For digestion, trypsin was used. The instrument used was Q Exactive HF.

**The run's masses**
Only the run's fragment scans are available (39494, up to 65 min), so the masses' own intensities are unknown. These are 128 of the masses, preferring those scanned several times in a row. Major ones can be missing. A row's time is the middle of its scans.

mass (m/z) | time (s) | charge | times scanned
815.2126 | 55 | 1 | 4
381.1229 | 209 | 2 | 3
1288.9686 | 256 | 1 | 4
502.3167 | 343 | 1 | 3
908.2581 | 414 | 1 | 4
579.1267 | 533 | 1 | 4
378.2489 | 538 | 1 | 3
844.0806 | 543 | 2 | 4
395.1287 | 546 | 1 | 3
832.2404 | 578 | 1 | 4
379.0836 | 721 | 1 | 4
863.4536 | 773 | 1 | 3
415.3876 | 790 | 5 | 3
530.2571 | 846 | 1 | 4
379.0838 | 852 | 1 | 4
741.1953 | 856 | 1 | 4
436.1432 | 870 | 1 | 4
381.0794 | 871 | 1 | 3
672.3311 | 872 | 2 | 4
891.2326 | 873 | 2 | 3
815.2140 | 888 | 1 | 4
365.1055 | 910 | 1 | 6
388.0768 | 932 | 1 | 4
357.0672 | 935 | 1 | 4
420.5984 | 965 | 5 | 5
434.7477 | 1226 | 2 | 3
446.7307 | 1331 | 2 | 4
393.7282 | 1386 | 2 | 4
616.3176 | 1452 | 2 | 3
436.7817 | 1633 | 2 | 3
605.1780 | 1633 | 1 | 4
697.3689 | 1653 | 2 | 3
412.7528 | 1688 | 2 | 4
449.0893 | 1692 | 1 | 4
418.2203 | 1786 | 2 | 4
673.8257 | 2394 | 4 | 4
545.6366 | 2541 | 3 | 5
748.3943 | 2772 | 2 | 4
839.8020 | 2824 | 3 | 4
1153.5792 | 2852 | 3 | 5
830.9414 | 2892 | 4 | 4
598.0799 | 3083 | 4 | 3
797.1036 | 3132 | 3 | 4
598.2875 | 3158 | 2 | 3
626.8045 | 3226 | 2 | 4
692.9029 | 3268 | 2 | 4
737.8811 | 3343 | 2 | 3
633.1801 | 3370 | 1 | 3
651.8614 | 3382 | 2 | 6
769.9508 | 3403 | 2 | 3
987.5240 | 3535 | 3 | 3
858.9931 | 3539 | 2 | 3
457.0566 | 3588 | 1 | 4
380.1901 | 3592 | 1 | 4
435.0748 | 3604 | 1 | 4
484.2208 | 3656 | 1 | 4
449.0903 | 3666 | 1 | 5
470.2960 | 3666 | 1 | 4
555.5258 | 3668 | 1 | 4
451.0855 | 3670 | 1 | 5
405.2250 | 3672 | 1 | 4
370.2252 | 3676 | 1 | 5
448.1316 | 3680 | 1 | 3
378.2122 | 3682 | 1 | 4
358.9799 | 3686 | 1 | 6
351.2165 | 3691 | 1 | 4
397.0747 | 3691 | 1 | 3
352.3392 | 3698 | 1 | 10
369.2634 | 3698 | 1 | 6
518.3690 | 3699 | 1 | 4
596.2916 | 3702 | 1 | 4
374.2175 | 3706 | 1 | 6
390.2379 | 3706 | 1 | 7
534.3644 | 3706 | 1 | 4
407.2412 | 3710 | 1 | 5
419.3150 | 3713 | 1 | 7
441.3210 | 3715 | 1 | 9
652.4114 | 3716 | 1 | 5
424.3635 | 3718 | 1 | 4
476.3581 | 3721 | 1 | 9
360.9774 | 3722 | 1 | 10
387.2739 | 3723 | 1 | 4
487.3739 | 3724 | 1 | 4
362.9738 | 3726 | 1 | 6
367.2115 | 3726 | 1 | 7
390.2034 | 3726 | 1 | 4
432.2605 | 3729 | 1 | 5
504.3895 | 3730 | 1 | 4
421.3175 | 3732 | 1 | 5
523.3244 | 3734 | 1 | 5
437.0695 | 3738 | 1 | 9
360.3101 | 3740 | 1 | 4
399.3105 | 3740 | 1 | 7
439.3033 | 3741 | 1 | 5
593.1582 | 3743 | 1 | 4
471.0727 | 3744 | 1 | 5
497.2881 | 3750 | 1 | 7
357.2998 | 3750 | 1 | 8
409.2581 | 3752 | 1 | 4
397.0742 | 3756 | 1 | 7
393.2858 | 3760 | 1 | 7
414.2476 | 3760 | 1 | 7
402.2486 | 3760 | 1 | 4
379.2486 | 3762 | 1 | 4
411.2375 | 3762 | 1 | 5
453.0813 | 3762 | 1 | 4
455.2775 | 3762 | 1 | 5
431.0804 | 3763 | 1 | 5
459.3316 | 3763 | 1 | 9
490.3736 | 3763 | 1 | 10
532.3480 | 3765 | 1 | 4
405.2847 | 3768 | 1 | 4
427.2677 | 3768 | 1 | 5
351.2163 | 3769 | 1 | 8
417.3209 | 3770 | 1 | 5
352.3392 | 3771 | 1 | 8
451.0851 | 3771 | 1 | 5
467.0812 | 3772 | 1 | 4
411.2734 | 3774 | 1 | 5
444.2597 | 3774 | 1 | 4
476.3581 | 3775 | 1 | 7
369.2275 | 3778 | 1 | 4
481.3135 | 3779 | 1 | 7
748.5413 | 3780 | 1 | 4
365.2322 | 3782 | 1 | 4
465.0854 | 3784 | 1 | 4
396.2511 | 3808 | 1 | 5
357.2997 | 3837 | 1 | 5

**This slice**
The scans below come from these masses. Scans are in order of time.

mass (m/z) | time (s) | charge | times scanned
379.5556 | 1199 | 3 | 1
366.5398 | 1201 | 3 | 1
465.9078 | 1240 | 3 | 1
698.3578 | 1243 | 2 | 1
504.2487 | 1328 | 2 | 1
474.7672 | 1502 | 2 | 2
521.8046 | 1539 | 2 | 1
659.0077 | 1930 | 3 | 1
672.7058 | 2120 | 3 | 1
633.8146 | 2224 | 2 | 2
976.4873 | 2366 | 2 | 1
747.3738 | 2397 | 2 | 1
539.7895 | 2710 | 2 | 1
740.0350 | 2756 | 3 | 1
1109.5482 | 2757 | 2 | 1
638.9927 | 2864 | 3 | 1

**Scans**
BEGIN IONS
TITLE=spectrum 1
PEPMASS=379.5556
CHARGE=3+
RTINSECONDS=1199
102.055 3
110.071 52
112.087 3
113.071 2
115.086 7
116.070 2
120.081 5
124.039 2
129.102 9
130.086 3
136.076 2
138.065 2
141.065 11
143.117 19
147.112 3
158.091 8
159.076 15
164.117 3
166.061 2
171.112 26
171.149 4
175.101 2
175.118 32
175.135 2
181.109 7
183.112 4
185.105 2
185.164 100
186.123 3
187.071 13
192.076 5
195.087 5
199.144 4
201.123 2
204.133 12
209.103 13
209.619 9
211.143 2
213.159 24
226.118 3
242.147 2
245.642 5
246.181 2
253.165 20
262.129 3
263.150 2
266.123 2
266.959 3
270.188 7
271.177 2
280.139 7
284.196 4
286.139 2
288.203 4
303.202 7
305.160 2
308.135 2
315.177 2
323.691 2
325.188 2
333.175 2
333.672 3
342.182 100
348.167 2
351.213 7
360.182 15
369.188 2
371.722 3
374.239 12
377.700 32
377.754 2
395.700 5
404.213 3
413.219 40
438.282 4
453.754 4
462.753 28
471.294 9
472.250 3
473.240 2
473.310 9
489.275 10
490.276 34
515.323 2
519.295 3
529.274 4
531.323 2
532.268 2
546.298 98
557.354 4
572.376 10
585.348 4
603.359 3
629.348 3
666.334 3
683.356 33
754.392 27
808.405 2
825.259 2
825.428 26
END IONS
Explained peaks: 175.118 is y1 | 288.203 is y2 | 489.275 is y4 | 546.298 is y5 | 683.356 is y6 | 342.182 is y6^2 | 754.392 is y7 | 377.700 is y7^2 | 825.428 is y8 | 413.219 is y8^2 | 462.753 is y9^2 | 519.295 is y10^2 | 213.159 is b2 | 158.091 is y1-NH3 | 271.177 is y2-NH3 | 472.250 is y4-NH3 | 529.274 is y5-NH3 | 666.334 is y6-NH3 | 333.175 is y6-H2O^2 | 333.672 is y6-NH3^2 | 369.188 is y7-NH3^2 | 808.405 is y8-NH3 | 404.213 is y8-H2O^2 | 185.164 is a2 | 143.117 is int VA-CO | 171.112 is int VA | 181.109 is int AH-CO | 183.112 is int SL-H2O | 195.087 is int HG | 201.123 is int SL | 209.103 is int AH | 242.147 is int VAA | 266.123 is int AHG | 280.139 is int AAH | 284.196 is int IVA | 110.071 is H immonium | 112.087 is R-NH3 immonium
Peptide: VIVAAHGNSLR (prob. 99%)

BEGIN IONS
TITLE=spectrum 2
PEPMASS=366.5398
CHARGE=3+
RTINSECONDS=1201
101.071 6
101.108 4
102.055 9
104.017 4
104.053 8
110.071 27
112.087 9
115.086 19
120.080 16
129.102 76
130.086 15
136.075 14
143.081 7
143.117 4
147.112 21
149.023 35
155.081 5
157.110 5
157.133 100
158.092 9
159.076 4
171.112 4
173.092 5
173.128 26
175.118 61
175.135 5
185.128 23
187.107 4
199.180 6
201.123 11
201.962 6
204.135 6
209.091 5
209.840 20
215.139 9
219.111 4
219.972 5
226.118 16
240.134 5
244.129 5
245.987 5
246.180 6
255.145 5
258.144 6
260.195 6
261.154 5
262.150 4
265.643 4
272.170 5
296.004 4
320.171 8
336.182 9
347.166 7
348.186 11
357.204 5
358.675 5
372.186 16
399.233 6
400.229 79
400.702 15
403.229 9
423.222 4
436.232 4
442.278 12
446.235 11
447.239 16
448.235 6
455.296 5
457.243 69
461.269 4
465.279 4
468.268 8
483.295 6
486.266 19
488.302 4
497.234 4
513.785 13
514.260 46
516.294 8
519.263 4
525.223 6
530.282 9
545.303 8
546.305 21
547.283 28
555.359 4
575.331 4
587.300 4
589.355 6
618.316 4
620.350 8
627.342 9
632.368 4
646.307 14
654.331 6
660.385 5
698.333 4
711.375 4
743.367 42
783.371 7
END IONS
Explained peaks: 175.118 is y1 | 400.229 is y3 | 336.182 is y5^2 | 400.702 is y6^2 | 457.243 is y7^2 | 513.785 is y8^2 | 185.128 is b2 | 157.110 is y1-H2O | 158.092 is y1-NH3 | 654.331 is y5-NH3 | 783.371 is y6-NH3 | 448.235 is y7-H2O^2 | 157.133 is a2 | 399.233 is int LER | 514.260 is int LERD | 101.071 is Q immonium | 102.055 is E immonium | 112.087 is R-NH3 immonium
Peptide: ALLERDPQR (prob. 95%)

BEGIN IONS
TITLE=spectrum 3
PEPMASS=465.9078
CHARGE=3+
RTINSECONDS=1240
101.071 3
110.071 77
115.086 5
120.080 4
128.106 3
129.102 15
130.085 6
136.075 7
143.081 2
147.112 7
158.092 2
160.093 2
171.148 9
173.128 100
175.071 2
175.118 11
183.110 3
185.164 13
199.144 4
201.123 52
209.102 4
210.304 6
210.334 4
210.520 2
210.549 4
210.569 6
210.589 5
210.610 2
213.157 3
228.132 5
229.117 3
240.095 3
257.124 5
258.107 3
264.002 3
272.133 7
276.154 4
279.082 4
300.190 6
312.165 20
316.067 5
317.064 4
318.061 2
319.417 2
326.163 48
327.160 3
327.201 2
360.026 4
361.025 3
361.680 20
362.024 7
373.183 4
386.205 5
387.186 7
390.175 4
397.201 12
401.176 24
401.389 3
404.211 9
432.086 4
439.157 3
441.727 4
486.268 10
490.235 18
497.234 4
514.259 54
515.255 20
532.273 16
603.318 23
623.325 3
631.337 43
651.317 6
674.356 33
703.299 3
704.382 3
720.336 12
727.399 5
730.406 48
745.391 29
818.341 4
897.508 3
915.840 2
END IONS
Explained peaks: 175.118 is y1 | 490.235 is y4 | 603.318 is y5 | 674.356 is y6 | 745.391 is y7 | 441.727 is y8^2 | 272.133 is b2 | 401.176 is b3 | 514.259 is b4 | 651.317 is b5 | 326.163 is b5^2 | 361.680 is b6^2 | 397.201 is b7^2 | 158.092 is y1-NH3 | 497.234 is b4-NH3 | 373.183 is a3 | 623.325 is a5 | 110.071 is H immonium
Peptide: RDELHAALSNNR (prob. 99%)

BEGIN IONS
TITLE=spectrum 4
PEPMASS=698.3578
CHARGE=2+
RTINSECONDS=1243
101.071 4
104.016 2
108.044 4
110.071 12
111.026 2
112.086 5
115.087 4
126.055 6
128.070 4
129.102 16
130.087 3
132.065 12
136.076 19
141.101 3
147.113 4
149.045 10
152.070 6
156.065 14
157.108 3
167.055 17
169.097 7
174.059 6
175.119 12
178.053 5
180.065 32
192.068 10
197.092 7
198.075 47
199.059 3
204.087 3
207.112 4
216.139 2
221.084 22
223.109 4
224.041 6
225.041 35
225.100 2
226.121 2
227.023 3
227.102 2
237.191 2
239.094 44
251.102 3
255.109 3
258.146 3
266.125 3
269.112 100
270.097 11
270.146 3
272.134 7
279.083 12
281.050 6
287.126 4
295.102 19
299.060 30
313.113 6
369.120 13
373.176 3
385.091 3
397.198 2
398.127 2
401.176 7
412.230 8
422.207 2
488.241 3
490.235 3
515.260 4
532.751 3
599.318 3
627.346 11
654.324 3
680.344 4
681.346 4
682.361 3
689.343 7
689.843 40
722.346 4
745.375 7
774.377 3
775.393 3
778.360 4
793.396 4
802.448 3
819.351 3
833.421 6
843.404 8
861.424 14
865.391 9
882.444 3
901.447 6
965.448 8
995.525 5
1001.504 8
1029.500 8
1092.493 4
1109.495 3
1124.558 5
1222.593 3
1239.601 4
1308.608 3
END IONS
The same neutral mass as scan 3, in a different charge state and at about the same time. Recurring here: that scan's b2, b3, b7^2, y1 and y4.
Explained peaks: 175.119 is y1 | 490.235 is y4 | 882.444 is y8 | 995.525 is y9 | 1124.558 is y10 | 1239.601 is y11 | 272.134 is b2 | 401.176 is b3 | 722.346 is b6 | 793.396 is b7 | 397.198 is b7^2 | 157.108 is y1-H2O | 1222.593 is y11-NH3 | 255.109 is b2-NH3 | 775.393 is b7-H2O | 373.176 is a3 | 689.343 is parent-H2O^2 | 689.843 is parent-NH3^2 | 110.071 is H immonium | 112.086 is R-NH3 immonium
Peptide: RDELHAALSNNR (prob. 90%)

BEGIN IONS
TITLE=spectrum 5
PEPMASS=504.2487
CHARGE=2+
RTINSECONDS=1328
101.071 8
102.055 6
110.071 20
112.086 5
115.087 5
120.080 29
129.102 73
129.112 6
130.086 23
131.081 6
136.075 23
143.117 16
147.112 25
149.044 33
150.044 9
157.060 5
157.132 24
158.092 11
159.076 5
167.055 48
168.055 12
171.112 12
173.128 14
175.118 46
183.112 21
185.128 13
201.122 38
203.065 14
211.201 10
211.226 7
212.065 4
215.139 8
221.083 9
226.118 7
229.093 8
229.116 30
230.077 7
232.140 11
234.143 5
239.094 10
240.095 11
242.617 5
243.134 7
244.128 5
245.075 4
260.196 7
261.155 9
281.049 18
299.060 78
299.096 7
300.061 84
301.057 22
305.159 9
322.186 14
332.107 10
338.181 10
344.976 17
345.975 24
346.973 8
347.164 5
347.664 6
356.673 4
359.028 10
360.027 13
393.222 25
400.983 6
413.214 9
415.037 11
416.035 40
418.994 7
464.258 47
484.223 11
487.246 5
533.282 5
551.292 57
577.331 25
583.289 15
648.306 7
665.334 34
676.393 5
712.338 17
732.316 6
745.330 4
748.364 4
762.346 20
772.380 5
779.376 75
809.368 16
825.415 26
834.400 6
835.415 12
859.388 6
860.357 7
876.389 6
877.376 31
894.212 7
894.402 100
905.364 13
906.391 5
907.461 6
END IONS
Explained peaks: 175.118 is y1 | 322.186 is y2 | 393.222 is y3 | 464.258 is y4 | 551.292 is y5 | 665.334 is y6 | 779.376 is y7 | 894.402 is y8 | 229.116 is b2 | 158.092 is y1-NH3 | 305.159 is y2-NH3 | 533.282 is y5-H2O | 648.306 is y6-NH3 | 762.346 is y7-NH3 | 876.389 is y8-H2O | 877.376 is y8-NH3 | 201.122 is a2 | 112.086 is R-NH3 immonium | 120.080 is F immonium | 129.112 is R immonium
Peptide: IDNNSAAFR (prob. 99%)

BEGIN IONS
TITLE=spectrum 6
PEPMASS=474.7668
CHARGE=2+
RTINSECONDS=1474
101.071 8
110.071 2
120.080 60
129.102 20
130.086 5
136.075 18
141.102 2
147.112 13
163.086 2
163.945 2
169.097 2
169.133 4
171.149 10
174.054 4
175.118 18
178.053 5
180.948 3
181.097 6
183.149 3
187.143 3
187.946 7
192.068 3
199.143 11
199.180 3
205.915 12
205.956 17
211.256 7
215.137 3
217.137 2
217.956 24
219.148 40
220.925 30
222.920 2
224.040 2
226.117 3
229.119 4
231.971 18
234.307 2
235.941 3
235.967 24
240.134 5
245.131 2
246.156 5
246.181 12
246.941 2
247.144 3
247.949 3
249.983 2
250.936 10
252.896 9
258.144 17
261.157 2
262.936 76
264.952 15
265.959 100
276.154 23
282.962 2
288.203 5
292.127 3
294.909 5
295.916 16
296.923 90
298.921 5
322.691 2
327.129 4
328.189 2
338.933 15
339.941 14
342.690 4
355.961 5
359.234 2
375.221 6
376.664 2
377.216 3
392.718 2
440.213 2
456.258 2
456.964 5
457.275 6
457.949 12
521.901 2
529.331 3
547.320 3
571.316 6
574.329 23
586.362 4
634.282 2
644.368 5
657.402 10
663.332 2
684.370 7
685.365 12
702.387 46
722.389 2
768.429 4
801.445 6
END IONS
Explained peaks: 175.118 is y1 | 246.156 is y2 | 574.329 is y5 | 702.387 is y6 | 247.144 is b2 | 456.258 is y4-NH3 | 684.370 is y6-H2O | 342.690 is y6-H2O^2 | 392.718 is y7-NH3^2 | 685.365 is b6-H2O | 219.148 is a2 | 101.071 is Q immonium | 120.080 is F immonium
Peptide: FVQTNLAR (prob. 98%)

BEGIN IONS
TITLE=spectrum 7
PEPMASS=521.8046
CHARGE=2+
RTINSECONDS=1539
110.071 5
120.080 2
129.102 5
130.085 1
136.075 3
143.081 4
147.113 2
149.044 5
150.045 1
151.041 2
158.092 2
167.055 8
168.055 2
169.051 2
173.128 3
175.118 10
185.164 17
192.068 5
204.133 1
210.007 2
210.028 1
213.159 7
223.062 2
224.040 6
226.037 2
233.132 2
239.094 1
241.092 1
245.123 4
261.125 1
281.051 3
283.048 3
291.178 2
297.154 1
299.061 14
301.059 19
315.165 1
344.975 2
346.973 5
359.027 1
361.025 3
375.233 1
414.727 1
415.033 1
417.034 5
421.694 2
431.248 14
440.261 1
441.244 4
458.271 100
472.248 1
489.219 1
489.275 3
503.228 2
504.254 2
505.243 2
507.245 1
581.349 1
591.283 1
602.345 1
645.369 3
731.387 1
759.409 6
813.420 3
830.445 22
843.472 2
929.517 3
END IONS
Explained peaks: 175.118 is y1 | 375.233 is y3 | 489.275 is y4 | 645.369 is y6 | 759.409 is y7 | 830.445 is y8 | 929.517 is y9 | 213.159 is b2 | 158.092 is y1-NH3 | 472.248 is y4-NH3 | 813.420 is y8-NH3 | 185.164 is a2 | 297.154 is int NSL-H2O | 315.165 is int NSL
Peptide: IVANGVNSLR (prob. 99%)

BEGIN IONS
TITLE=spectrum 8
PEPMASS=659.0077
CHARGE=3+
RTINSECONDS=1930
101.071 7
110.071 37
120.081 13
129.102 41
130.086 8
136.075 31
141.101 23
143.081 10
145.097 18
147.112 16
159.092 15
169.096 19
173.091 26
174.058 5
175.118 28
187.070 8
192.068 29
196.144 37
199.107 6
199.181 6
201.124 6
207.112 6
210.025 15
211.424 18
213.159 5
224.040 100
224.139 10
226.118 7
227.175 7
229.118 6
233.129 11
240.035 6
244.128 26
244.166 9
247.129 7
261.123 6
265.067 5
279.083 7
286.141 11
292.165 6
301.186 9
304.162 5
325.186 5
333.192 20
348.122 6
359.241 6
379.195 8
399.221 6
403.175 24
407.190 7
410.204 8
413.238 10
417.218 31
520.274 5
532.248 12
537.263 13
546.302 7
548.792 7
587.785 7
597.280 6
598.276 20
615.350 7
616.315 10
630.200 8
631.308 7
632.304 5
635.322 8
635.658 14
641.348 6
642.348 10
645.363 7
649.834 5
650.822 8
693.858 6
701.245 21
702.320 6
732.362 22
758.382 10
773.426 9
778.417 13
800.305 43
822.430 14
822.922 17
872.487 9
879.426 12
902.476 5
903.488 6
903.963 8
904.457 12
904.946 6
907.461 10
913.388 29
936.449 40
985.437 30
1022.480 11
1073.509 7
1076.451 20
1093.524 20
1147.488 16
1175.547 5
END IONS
Explained peaks: 175.118 is y1 | 417.218 is y4 | 532.248 is y5 | 631.308 is y6 | 732.362 is y7 | 879.426 is y8 | 936.449 is y9 | 1073.509 is y10 | 537.263 is y10^2 | 587.785 is y11^2 | 693.858 is y13^2 | 758.382 is y14^2 | 822.430 is y15^2 | 903.963 is y16^2 | 169.096 is b2 | 520.274 is b9^2 | 548.792 is b10^2 | 635.322 is y12-H2O^2 | 141.101 is a2 | 304.162 is a3 | 101.071 is Q immonium | 110.071 is H immonium | 120.081 is F immonium | 136.075 is Y immonium
Peptide: APYKEVLTHGFTVDGQGR (prob. 99%)

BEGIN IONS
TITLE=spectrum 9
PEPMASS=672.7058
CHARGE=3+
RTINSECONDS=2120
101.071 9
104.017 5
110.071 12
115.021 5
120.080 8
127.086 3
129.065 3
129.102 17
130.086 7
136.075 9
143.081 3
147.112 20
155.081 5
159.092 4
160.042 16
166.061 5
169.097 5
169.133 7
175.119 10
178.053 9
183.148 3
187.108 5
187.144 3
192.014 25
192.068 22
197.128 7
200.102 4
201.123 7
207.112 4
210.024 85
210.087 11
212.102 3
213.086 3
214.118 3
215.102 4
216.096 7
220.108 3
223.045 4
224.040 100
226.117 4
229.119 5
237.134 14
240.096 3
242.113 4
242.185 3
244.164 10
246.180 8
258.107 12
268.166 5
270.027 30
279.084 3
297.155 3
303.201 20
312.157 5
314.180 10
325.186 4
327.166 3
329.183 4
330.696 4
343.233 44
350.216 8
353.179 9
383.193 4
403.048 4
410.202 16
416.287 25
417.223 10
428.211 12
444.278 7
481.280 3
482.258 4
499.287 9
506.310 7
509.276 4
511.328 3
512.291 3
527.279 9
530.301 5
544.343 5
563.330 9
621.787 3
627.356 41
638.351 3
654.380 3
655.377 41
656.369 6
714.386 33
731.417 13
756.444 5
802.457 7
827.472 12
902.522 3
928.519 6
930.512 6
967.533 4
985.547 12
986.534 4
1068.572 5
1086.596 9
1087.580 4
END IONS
Explained peaks: 175.119 is y1 | 417.223 is y4 | 530.301 is y5 | 627.356 is y6 | 314.180 is y6^2 | 714.386 is y7 | 827.472 is y8 | 928.519 is y9 | 985.547 is y10 | 1086.596 is y11 | 237.134 is b2 | 350.216 is b3 | 506.310 is b5 | 563.330 is b6 | 330.696 is b7^2 | 731.417 is b8 | 802.457 is b9 | 930.512 is b10 | 967.533 is y10-H2O | 1068.572 is y11-H2O | 902.522 is a10 | 214.118 is int GVG | 226.117 is int GPA | 268.166 is int PLG | 297.155 is int GPAA | 325.186 is int VGPA | 101.071 is Q immonium | 110.071 is H immonium
Peptide: VHIGVGPAAQTGTLSPLGQGR (prob. 99%)

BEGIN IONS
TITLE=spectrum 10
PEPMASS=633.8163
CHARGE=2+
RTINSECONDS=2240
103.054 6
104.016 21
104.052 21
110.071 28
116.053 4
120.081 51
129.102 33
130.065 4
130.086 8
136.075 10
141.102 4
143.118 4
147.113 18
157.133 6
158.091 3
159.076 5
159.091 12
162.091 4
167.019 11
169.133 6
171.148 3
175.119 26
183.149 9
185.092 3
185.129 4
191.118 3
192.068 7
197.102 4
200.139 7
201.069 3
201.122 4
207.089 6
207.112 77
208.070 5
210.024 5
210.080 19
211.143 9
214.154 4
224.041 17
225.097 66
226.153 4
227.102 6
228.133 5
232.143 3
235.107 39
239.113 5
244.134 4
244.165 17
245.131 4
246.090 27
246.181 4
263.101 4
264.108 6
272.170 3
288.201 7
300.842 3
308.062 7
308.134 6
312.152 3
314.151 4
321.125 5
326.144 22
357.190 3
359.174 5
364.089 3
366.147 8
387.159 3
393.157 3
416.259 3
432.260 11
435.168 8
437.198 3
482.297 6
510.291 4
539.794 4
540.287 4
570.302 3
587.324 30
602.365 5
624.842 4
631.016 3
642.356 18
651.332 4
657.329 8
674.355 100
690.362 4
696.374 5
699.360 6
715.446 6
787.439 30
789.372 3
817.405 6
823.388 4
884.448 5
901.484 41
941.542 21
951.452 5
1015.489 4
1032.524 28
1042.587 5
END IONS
Explained peaks: 175.119 is y1 | 288.201 is y2 | 416.259 is y3 | 587.324 is y5 | 674.355 is y6 | 787.439 is y7 | 901.484 is y8 | 1032.524 is y9 | 235.107 is b2 | 366.147 is b3 | 158.091 is y1-NH3 | 570.302 is y5-NH3 | 657.329 is y6-NH3 | 884.448 is y8-NH3 | 1015.489 is y9-NH3 | 207.112 is a2 | 200.139 is int NI-CO | 201.122 is int IS | 228.133 is int NI | 246.090 is int MN | 359.174 is int MNI | 387.159 is int SGNQ | 393.157 is int FMN | 104.052 is M immonium | 120.081 is F immonium
Peptide: SFMNISGNQIR (prob. 99%)
Looks chimeric with: SHTPELGIWVK, 2+, precursor 633.85. Ions: 147.113 is y1 | 225.097 is b2 | 246.181 is y2 | 326.144 is b3 | 432.260 is y3 | 602.365 is y5 | 715.446 is y6 | 941.542 is y8 | 1042.587 is y9

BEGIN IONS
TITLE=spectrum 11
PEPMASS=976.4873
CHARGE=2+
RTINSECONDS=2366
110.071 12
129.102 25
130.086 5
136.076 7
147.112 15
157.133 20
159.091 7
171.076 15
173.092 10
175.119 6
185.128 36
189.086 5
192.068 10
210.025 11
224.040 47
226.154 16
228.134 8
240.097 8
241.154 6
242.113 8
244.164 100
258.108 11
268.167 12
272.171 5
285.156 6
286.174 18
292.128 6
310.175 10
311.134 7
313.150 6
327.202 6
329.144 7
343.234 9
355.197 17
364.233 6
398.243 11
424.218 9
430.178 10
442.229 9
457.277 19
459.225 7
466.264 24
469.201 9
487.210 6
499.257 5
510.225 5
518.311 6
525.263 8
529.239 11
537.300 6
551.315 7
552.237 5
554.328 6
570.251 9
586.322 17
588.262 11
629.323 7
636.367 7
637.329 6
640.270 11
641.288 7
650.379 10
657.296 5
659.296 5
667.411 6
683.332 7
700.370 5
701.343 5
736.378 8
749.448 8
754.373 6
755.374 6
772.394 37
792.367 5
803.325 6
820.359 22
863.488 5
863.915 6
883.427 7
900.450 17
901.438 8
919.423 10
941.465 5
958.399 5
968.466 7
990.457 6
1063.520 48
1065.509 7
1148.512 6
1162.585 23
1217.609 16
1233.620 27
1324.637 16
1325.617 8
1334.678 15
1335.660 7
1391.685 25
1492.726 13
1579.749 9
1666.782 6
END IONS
Explained peaks: 147.112 is y1 | 244.164 is y2 | 343.234 is y3 | 457.277 is y4 | 586.322 is y5 | 772.394 is y6 | 900.450 is y7 | 1063.520 is y8 | 1162.585 is y9 | 1233.620 is y10 | 1334.678 is y11 | 1391.685 is y12 | 1492.726 is y13 | 1579.749 is y14 | 1666.782 is y15 | 185.128 is b2 | 286.174 is b3 | 129.102 is y1-H2O | 130.086 is y1-NH3 | 226.154 is y2-H2O | 754.373 is y6-H2O | 755.374 is y6-NH3 | 883.427 is y7-NH3 | 268.167 is b3-H2O | 355.197 is b4-H2O | 442.229 is b5-H2O | 701.343 is b8-H2O | 157.133 is a2 | 171.076 is int TS-H2O | 173.092 is int AT | 189.086 is int TS | 292.128 is int YQ | 529.239 is int WENV | 136.076 is Y immonium | 159.091 is W immonium
Peptide: IATSSTGTAVYQWENVPK (prob. 99%)

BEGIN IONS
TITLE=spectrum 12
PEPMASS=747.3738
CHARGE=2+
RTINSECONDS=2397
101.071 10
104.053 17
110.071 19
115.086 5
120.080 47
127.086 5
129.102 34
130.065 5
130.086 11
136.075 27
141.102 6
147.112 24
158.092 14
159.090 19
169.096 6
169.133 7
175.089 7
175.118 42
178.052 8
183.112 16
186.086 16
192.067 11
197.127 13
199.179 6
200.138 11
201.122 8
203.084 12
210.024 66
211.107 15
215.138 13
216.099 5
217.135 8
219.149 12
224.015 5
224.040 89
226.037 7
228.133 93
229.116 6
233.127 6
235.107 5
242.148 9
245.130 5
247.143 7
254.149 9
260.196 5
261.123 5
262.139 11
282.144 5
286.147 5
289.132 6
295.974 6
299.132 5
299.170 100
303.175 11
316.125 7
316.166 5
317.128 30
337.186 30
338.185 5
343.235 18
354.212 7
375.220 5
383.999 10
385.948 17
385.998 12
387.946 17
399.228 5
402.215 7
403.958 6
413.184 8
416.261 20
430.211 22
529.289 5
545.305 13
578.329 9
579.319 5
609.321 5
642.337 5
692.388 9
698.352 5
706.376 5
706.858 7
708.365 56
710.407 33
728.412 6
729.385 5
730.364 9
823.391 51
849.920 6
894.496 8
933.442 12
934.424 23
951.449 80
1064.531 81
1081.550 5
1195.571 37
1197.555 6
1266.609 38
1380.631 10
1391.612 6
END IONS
Explained peaks: 175.118 is y1 | 303.175 is y2 | 416.261 is y3 | 545.305 is y4 | 708.365 is y5 | 823.391 is y6 | 951.449 is y7 | 1064.531 is y8 | 1195.571 is y9 | 1266.609 is y10 | 228.133 is b2 | 299.170 is b3 | 430.211 is b4 | 158.092 is y1-NH3 | 286.147 is y2-NH3 | 933.442 is y7-H2O | 934.424 is y7-NH3 | 211.107 is b2-NH3 | 282.144 is b3-NH3 | 413.184 is b4-NH3 | 200.138 is a2 | 402.215 is a4 | 175.089 is int AM-CO | 186.086 is int NA | 203.084 is int AM | 217.135 is int ML-CO | 242.148 is int LQ | 245.130 is int ML | 316.166 is int AML | 317.128 is int NAM | 101.071 is Q immonium | 104.053 is M immonium | 136.075 is Y immonium
Peptide: INAMLQDYELQR (prob. 99%)

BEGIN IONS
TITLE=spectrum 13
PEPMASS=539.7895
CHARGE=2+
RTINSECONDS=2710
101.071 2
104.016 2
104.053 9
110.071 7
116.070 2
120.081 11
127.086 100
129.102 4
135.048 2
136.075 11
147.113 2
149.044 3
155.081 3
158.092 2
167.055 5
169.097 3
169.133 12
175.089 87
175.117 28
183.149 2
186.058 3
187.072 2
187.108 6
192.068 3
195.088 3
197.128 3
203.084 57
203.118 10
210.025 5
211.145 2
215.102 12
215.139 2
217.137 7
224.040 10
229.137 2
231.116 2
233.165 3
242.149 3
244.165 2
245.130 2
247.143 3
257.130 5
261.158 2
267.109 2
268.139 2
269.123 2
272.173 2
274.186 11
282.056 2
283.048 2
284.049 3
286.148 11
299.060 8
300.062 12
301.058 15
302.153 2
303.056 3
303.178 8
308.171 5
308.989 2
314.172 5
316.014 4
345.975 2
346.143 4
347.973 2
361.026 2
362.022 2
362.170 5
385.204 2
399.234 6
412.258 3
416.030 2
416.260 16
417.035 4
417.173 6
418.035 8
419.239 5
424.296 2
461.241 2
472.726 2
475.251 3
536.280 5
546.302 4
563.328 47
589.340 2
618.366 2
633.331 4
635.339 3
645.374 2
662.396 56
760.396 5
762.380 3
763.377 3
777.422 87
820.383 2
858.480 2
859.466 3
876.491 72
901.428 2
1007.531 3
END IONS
Explained peaks: 175.117 is y1 | 303.178 is y2 | 416.260 is y3 | 563.328 is y4 | 662.396 is y5 | 777.422 is y6 | 876.491 is y7 | 1007.531 is y8 | 203.084 is b2 | 302.153 is b3 | 158.092 is y1-NH3 | 286.148 is y2-NH3 | 399.234 is y3-NH3 | 546.302 is y4-NH3 | 645.374 is y5-NH3 | 760.396 is y6-NH3 | 858.480 is y7-H2O | 859.466 is y7-NH3 | 175.089 is a2 | 187.108 is int VD-CO | 215.102 is int VD | 231.116 is int MV | 233.165 is int FL-CO | 242.149 is int LQ | 247.143 is int VF | 261.158 is int FL | 314.172 is int VDV | 346.143 is int MVD | 362.170 is int DVF | 461.241 is int VDVF | 475.251 is int DVFL | 101.071 is Q immonium | 104.053 is M immonium | 120.081 is F immonium
Peptide: AMVDVFLQR (prob. 99%)

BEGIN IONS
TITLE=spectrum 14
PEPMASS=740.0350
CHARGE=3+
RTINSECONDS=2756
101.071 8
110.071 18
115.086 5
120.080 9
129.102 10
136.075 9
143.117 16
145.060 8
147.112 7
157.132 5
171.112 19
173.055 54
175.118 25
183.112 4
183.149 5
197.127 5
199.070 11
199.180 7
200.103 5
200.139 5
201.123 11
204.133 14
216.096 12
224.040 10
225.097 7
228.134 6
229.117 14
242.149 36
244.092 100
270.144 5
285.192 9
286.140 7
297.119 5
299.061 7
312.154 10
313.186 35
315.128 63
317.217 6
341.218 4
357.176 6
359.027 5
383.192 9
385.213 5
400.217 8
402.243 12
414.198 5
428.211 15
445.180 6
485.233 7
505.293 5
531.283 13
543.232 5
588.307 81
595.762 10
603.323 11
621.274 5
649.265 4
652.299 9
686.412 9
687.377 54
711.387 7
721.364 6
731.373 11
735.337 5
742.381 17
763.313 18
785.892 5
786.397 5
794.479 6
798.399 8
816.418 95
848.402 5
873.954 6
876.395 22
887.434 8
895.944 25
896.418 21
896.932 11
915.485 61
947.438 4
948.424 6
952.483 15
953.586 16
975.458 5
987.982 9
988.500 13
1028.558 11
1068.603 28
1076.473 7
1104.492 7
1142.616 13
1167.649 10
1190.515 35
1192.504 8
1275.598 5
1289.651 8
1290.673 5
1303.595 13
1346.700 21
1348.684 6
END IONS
Explained peaks: 175.118 is y1 | 402.243 is y3 | 531.283 is y4 | 588.307 is y5 | 687.377 is y6 | 816.418 is y7 | 915.485 is y8 | 1028.558 is y9 | 1142.616 is y10 | 1346.700 is y12 | 742.381 is y13^2 | 785.892 is y14^2 | 895.944 is y16^2 | 952.483 is y17^2 | 173.055 is b2 | 244.092 is b3 | 315.128 is b4 | 428.211 is b5 | 485.233 is b6 | 1076.473 is b11 | 1190.515 is b12 | 595.762 is b12^2 | 1303.595 is b13 | 652.299 is b13^2 | 385.213 is y3-NH3 | 286.140 is y5-NH3^2 | 798.399 is y7-H2O | 887.434 is y16-NH3^2 | 297.119 is b4-H2O | 145.060 is a2 | 216.096 is a3 | 400.217 is a5 | 1275.598 is a13 | 143.117 is int LG-CO | 171.112 is int LG | 200.103 is int GAA | 200.139 is int NI-CO | 201.123 is int VE-CO | 225.097 is int SH | 228.134 is int NI | 229.117 is int VE | 242.149 is int ALG | 313.186 is int GAAL | 357.176 is int EQV | 414.198 is int VGEQ | 445.180 is int GYSH | 101.071 is Q immonium | 110.071 is H immonium | 120.080 is F immonium | 136.075 is Y immonium | 786.397 is y14^2 iso1
Peptide: DGAALGYSHGFNIVEVGEQVR (prob. 99%)

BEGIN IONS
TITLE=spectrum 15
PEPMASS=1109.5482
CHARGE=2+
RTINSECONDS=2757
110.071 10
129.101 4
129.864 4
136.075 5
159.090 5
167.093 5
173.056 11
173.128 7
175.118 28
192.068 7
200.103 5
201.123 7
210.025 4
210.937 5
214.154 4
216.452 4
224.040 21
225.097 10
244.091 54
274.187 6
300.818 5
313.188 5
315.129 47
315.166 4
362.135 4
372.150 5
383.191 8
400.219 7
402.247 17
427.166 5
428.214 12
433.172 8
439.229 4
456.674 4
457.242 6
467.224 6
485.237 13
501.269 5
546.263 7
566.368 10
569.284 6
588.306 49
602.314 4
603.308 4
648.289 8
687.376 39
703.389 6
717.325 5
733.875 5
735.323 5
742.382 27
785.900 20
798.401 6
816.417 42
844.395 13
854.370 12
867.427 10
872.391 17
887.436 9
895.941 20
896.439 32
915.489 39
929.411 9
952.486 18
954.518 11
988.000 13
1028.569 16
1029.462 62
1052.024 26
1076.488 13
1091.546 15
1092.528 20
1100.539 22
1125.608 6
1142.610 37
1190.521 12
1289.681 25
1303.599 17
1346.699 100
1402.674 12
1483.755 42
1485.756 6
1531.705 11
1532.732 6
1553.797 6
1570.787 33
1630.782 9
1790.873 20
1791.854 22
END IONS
The same neutral mass as scan 14, in a different charge state and at about the same time. Shared peaks include that scan's y8, y9, y10, y12, y13^2, y14^2, y16^2 and y17^2.
Explained peaks: 175.118 is y1 | 274.187 is y2 | 402.247 is y3 | 588.306 is y5 | 687.376 is y6 | 816.417 is y7 | 915.489 is y8 | 1028.569 is y9 | 1142.610 is y10 | 1289.681 is y11 | 1346.699 is y12 | 1483.755 is y13 | 742.382 is y13^2 | 1570.787 is y14 | 785.900 is y14^2 | 867.427 is y15^2 | 1790.873 is y16 | 895.941 is y16^2 | 952.486 is y17^2 | 988.000 is y18^2 | 1052.024 is y20^2 | 173.056 is b2 | 244.091 is b3 | 315.129 is b4 | 428.214 is b5 | 485.237 is b6 | 648.289 is b7 | 735.323 is b8 | 872.391 is b9 | 929.411 is b10 | 1076.488 is b11 | 1190.521 is b12 | 1303.599 is b13 | 1402.674 is b14 | 1531.705 is b15 | 1630.782 is b16 | 844.395 is b17^2 | 798.401 is y7-H2O | 733.875 is y13-NH3^2 | 887.436 is y16-NH3^2 | 467.224 is b6-H2O | 717.325 is b8-H2O | 854.370 is b9-H2O | 400.219 is a5 | 457.242 is a6 | 1100.539 is parent-H2O^2 | 200.103 is int GAA | 225.097 is int SH | 313.188 is int GAAL | 110.071 is H immonium | 136.075 is Y immonium | 896.439 is y16^2 iso1
Peptide: DGAALGYSHGFNIVEVGEQVR (prob. 99%)

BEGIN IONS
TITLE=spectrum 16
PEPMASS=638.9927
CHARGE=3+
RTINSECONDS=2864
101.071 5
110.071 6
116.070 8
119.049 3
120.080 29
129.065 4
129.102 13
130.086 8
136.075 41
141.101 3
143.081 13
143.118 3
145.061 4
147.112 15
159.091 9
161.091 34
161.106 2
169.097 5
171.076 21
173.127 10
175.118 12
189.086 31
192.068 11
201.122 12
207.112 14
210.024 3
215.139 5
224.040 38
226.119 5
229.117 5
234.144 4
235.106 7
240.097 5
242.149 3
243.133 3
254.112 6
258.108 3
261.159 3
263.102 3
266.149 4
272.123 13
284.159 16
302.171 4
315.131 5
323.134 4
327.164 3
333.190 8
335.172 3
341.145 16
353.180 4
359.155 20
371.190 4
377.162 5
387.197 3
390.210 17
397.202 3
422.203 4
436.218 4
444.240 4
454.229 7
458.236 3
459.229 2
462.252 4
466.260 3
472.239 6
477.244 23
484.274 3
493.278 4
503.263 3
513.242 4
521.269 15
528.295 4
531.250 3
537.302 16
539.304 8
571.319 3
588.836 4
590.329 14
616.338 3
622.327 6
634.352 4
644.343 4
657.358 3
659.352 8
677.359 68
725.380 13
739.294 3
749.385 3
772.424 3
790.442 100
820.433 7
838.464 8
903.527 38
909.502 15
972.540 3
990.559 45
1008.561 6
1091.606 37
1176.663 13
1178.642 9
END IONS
Explained peaks: 175.118 is y1 | 539.304 is y4 | 725.380 is y5 | 838.464 is y6 | 909.502 is y7 | 1008.561 is y8 | 1176.663 is y10 | 588.836 is y10^2 | 235.106 is b2 | 739.294 is b6 | 644.343 is y11-NH3^2 | 207.112 is a2 | 101.071 is Q immonium | 110.071 is H immonium | 120.080 is F immonium | 136.075 is Y immonium | 159.091 is W immonium
Peptide: YAFDNQPAVALWNLHR (prob. 99%)

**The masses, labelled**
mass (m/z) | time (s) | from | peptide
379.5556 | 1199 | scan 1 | VIVAAHGNSLR
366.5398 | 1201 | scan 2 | ALLERDPQR
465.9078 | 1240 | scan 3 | RDELHAALSNNR
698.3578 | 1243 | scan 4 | RDELHAALSNNR
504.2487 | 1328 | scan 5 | IDNNSAAFR
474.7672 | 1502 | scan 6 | FVQTNLAR
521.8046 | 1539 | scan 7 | IVANGVNSLR
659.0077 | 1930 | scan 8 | APYKEVLTHGFTVDGQGR
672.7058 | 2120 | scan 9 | VHIGVGPAAQTGTLSPLGQGR
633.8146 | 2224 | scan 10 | SFMNISGNQIR
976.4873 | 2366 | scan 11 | IATSSTGTAVYQWENVPK
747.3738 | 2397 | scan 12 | INAMLQDYELQR
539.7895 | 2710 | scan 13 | AMVDVFLQR
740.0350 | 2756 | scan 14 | DGAALGYSHGFNIVEVGEQVR
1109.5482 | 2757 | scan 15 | DGAALGYSHGFNIVEVGEQVR
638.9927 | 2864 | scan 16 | YAFDNQPAVALWNLHR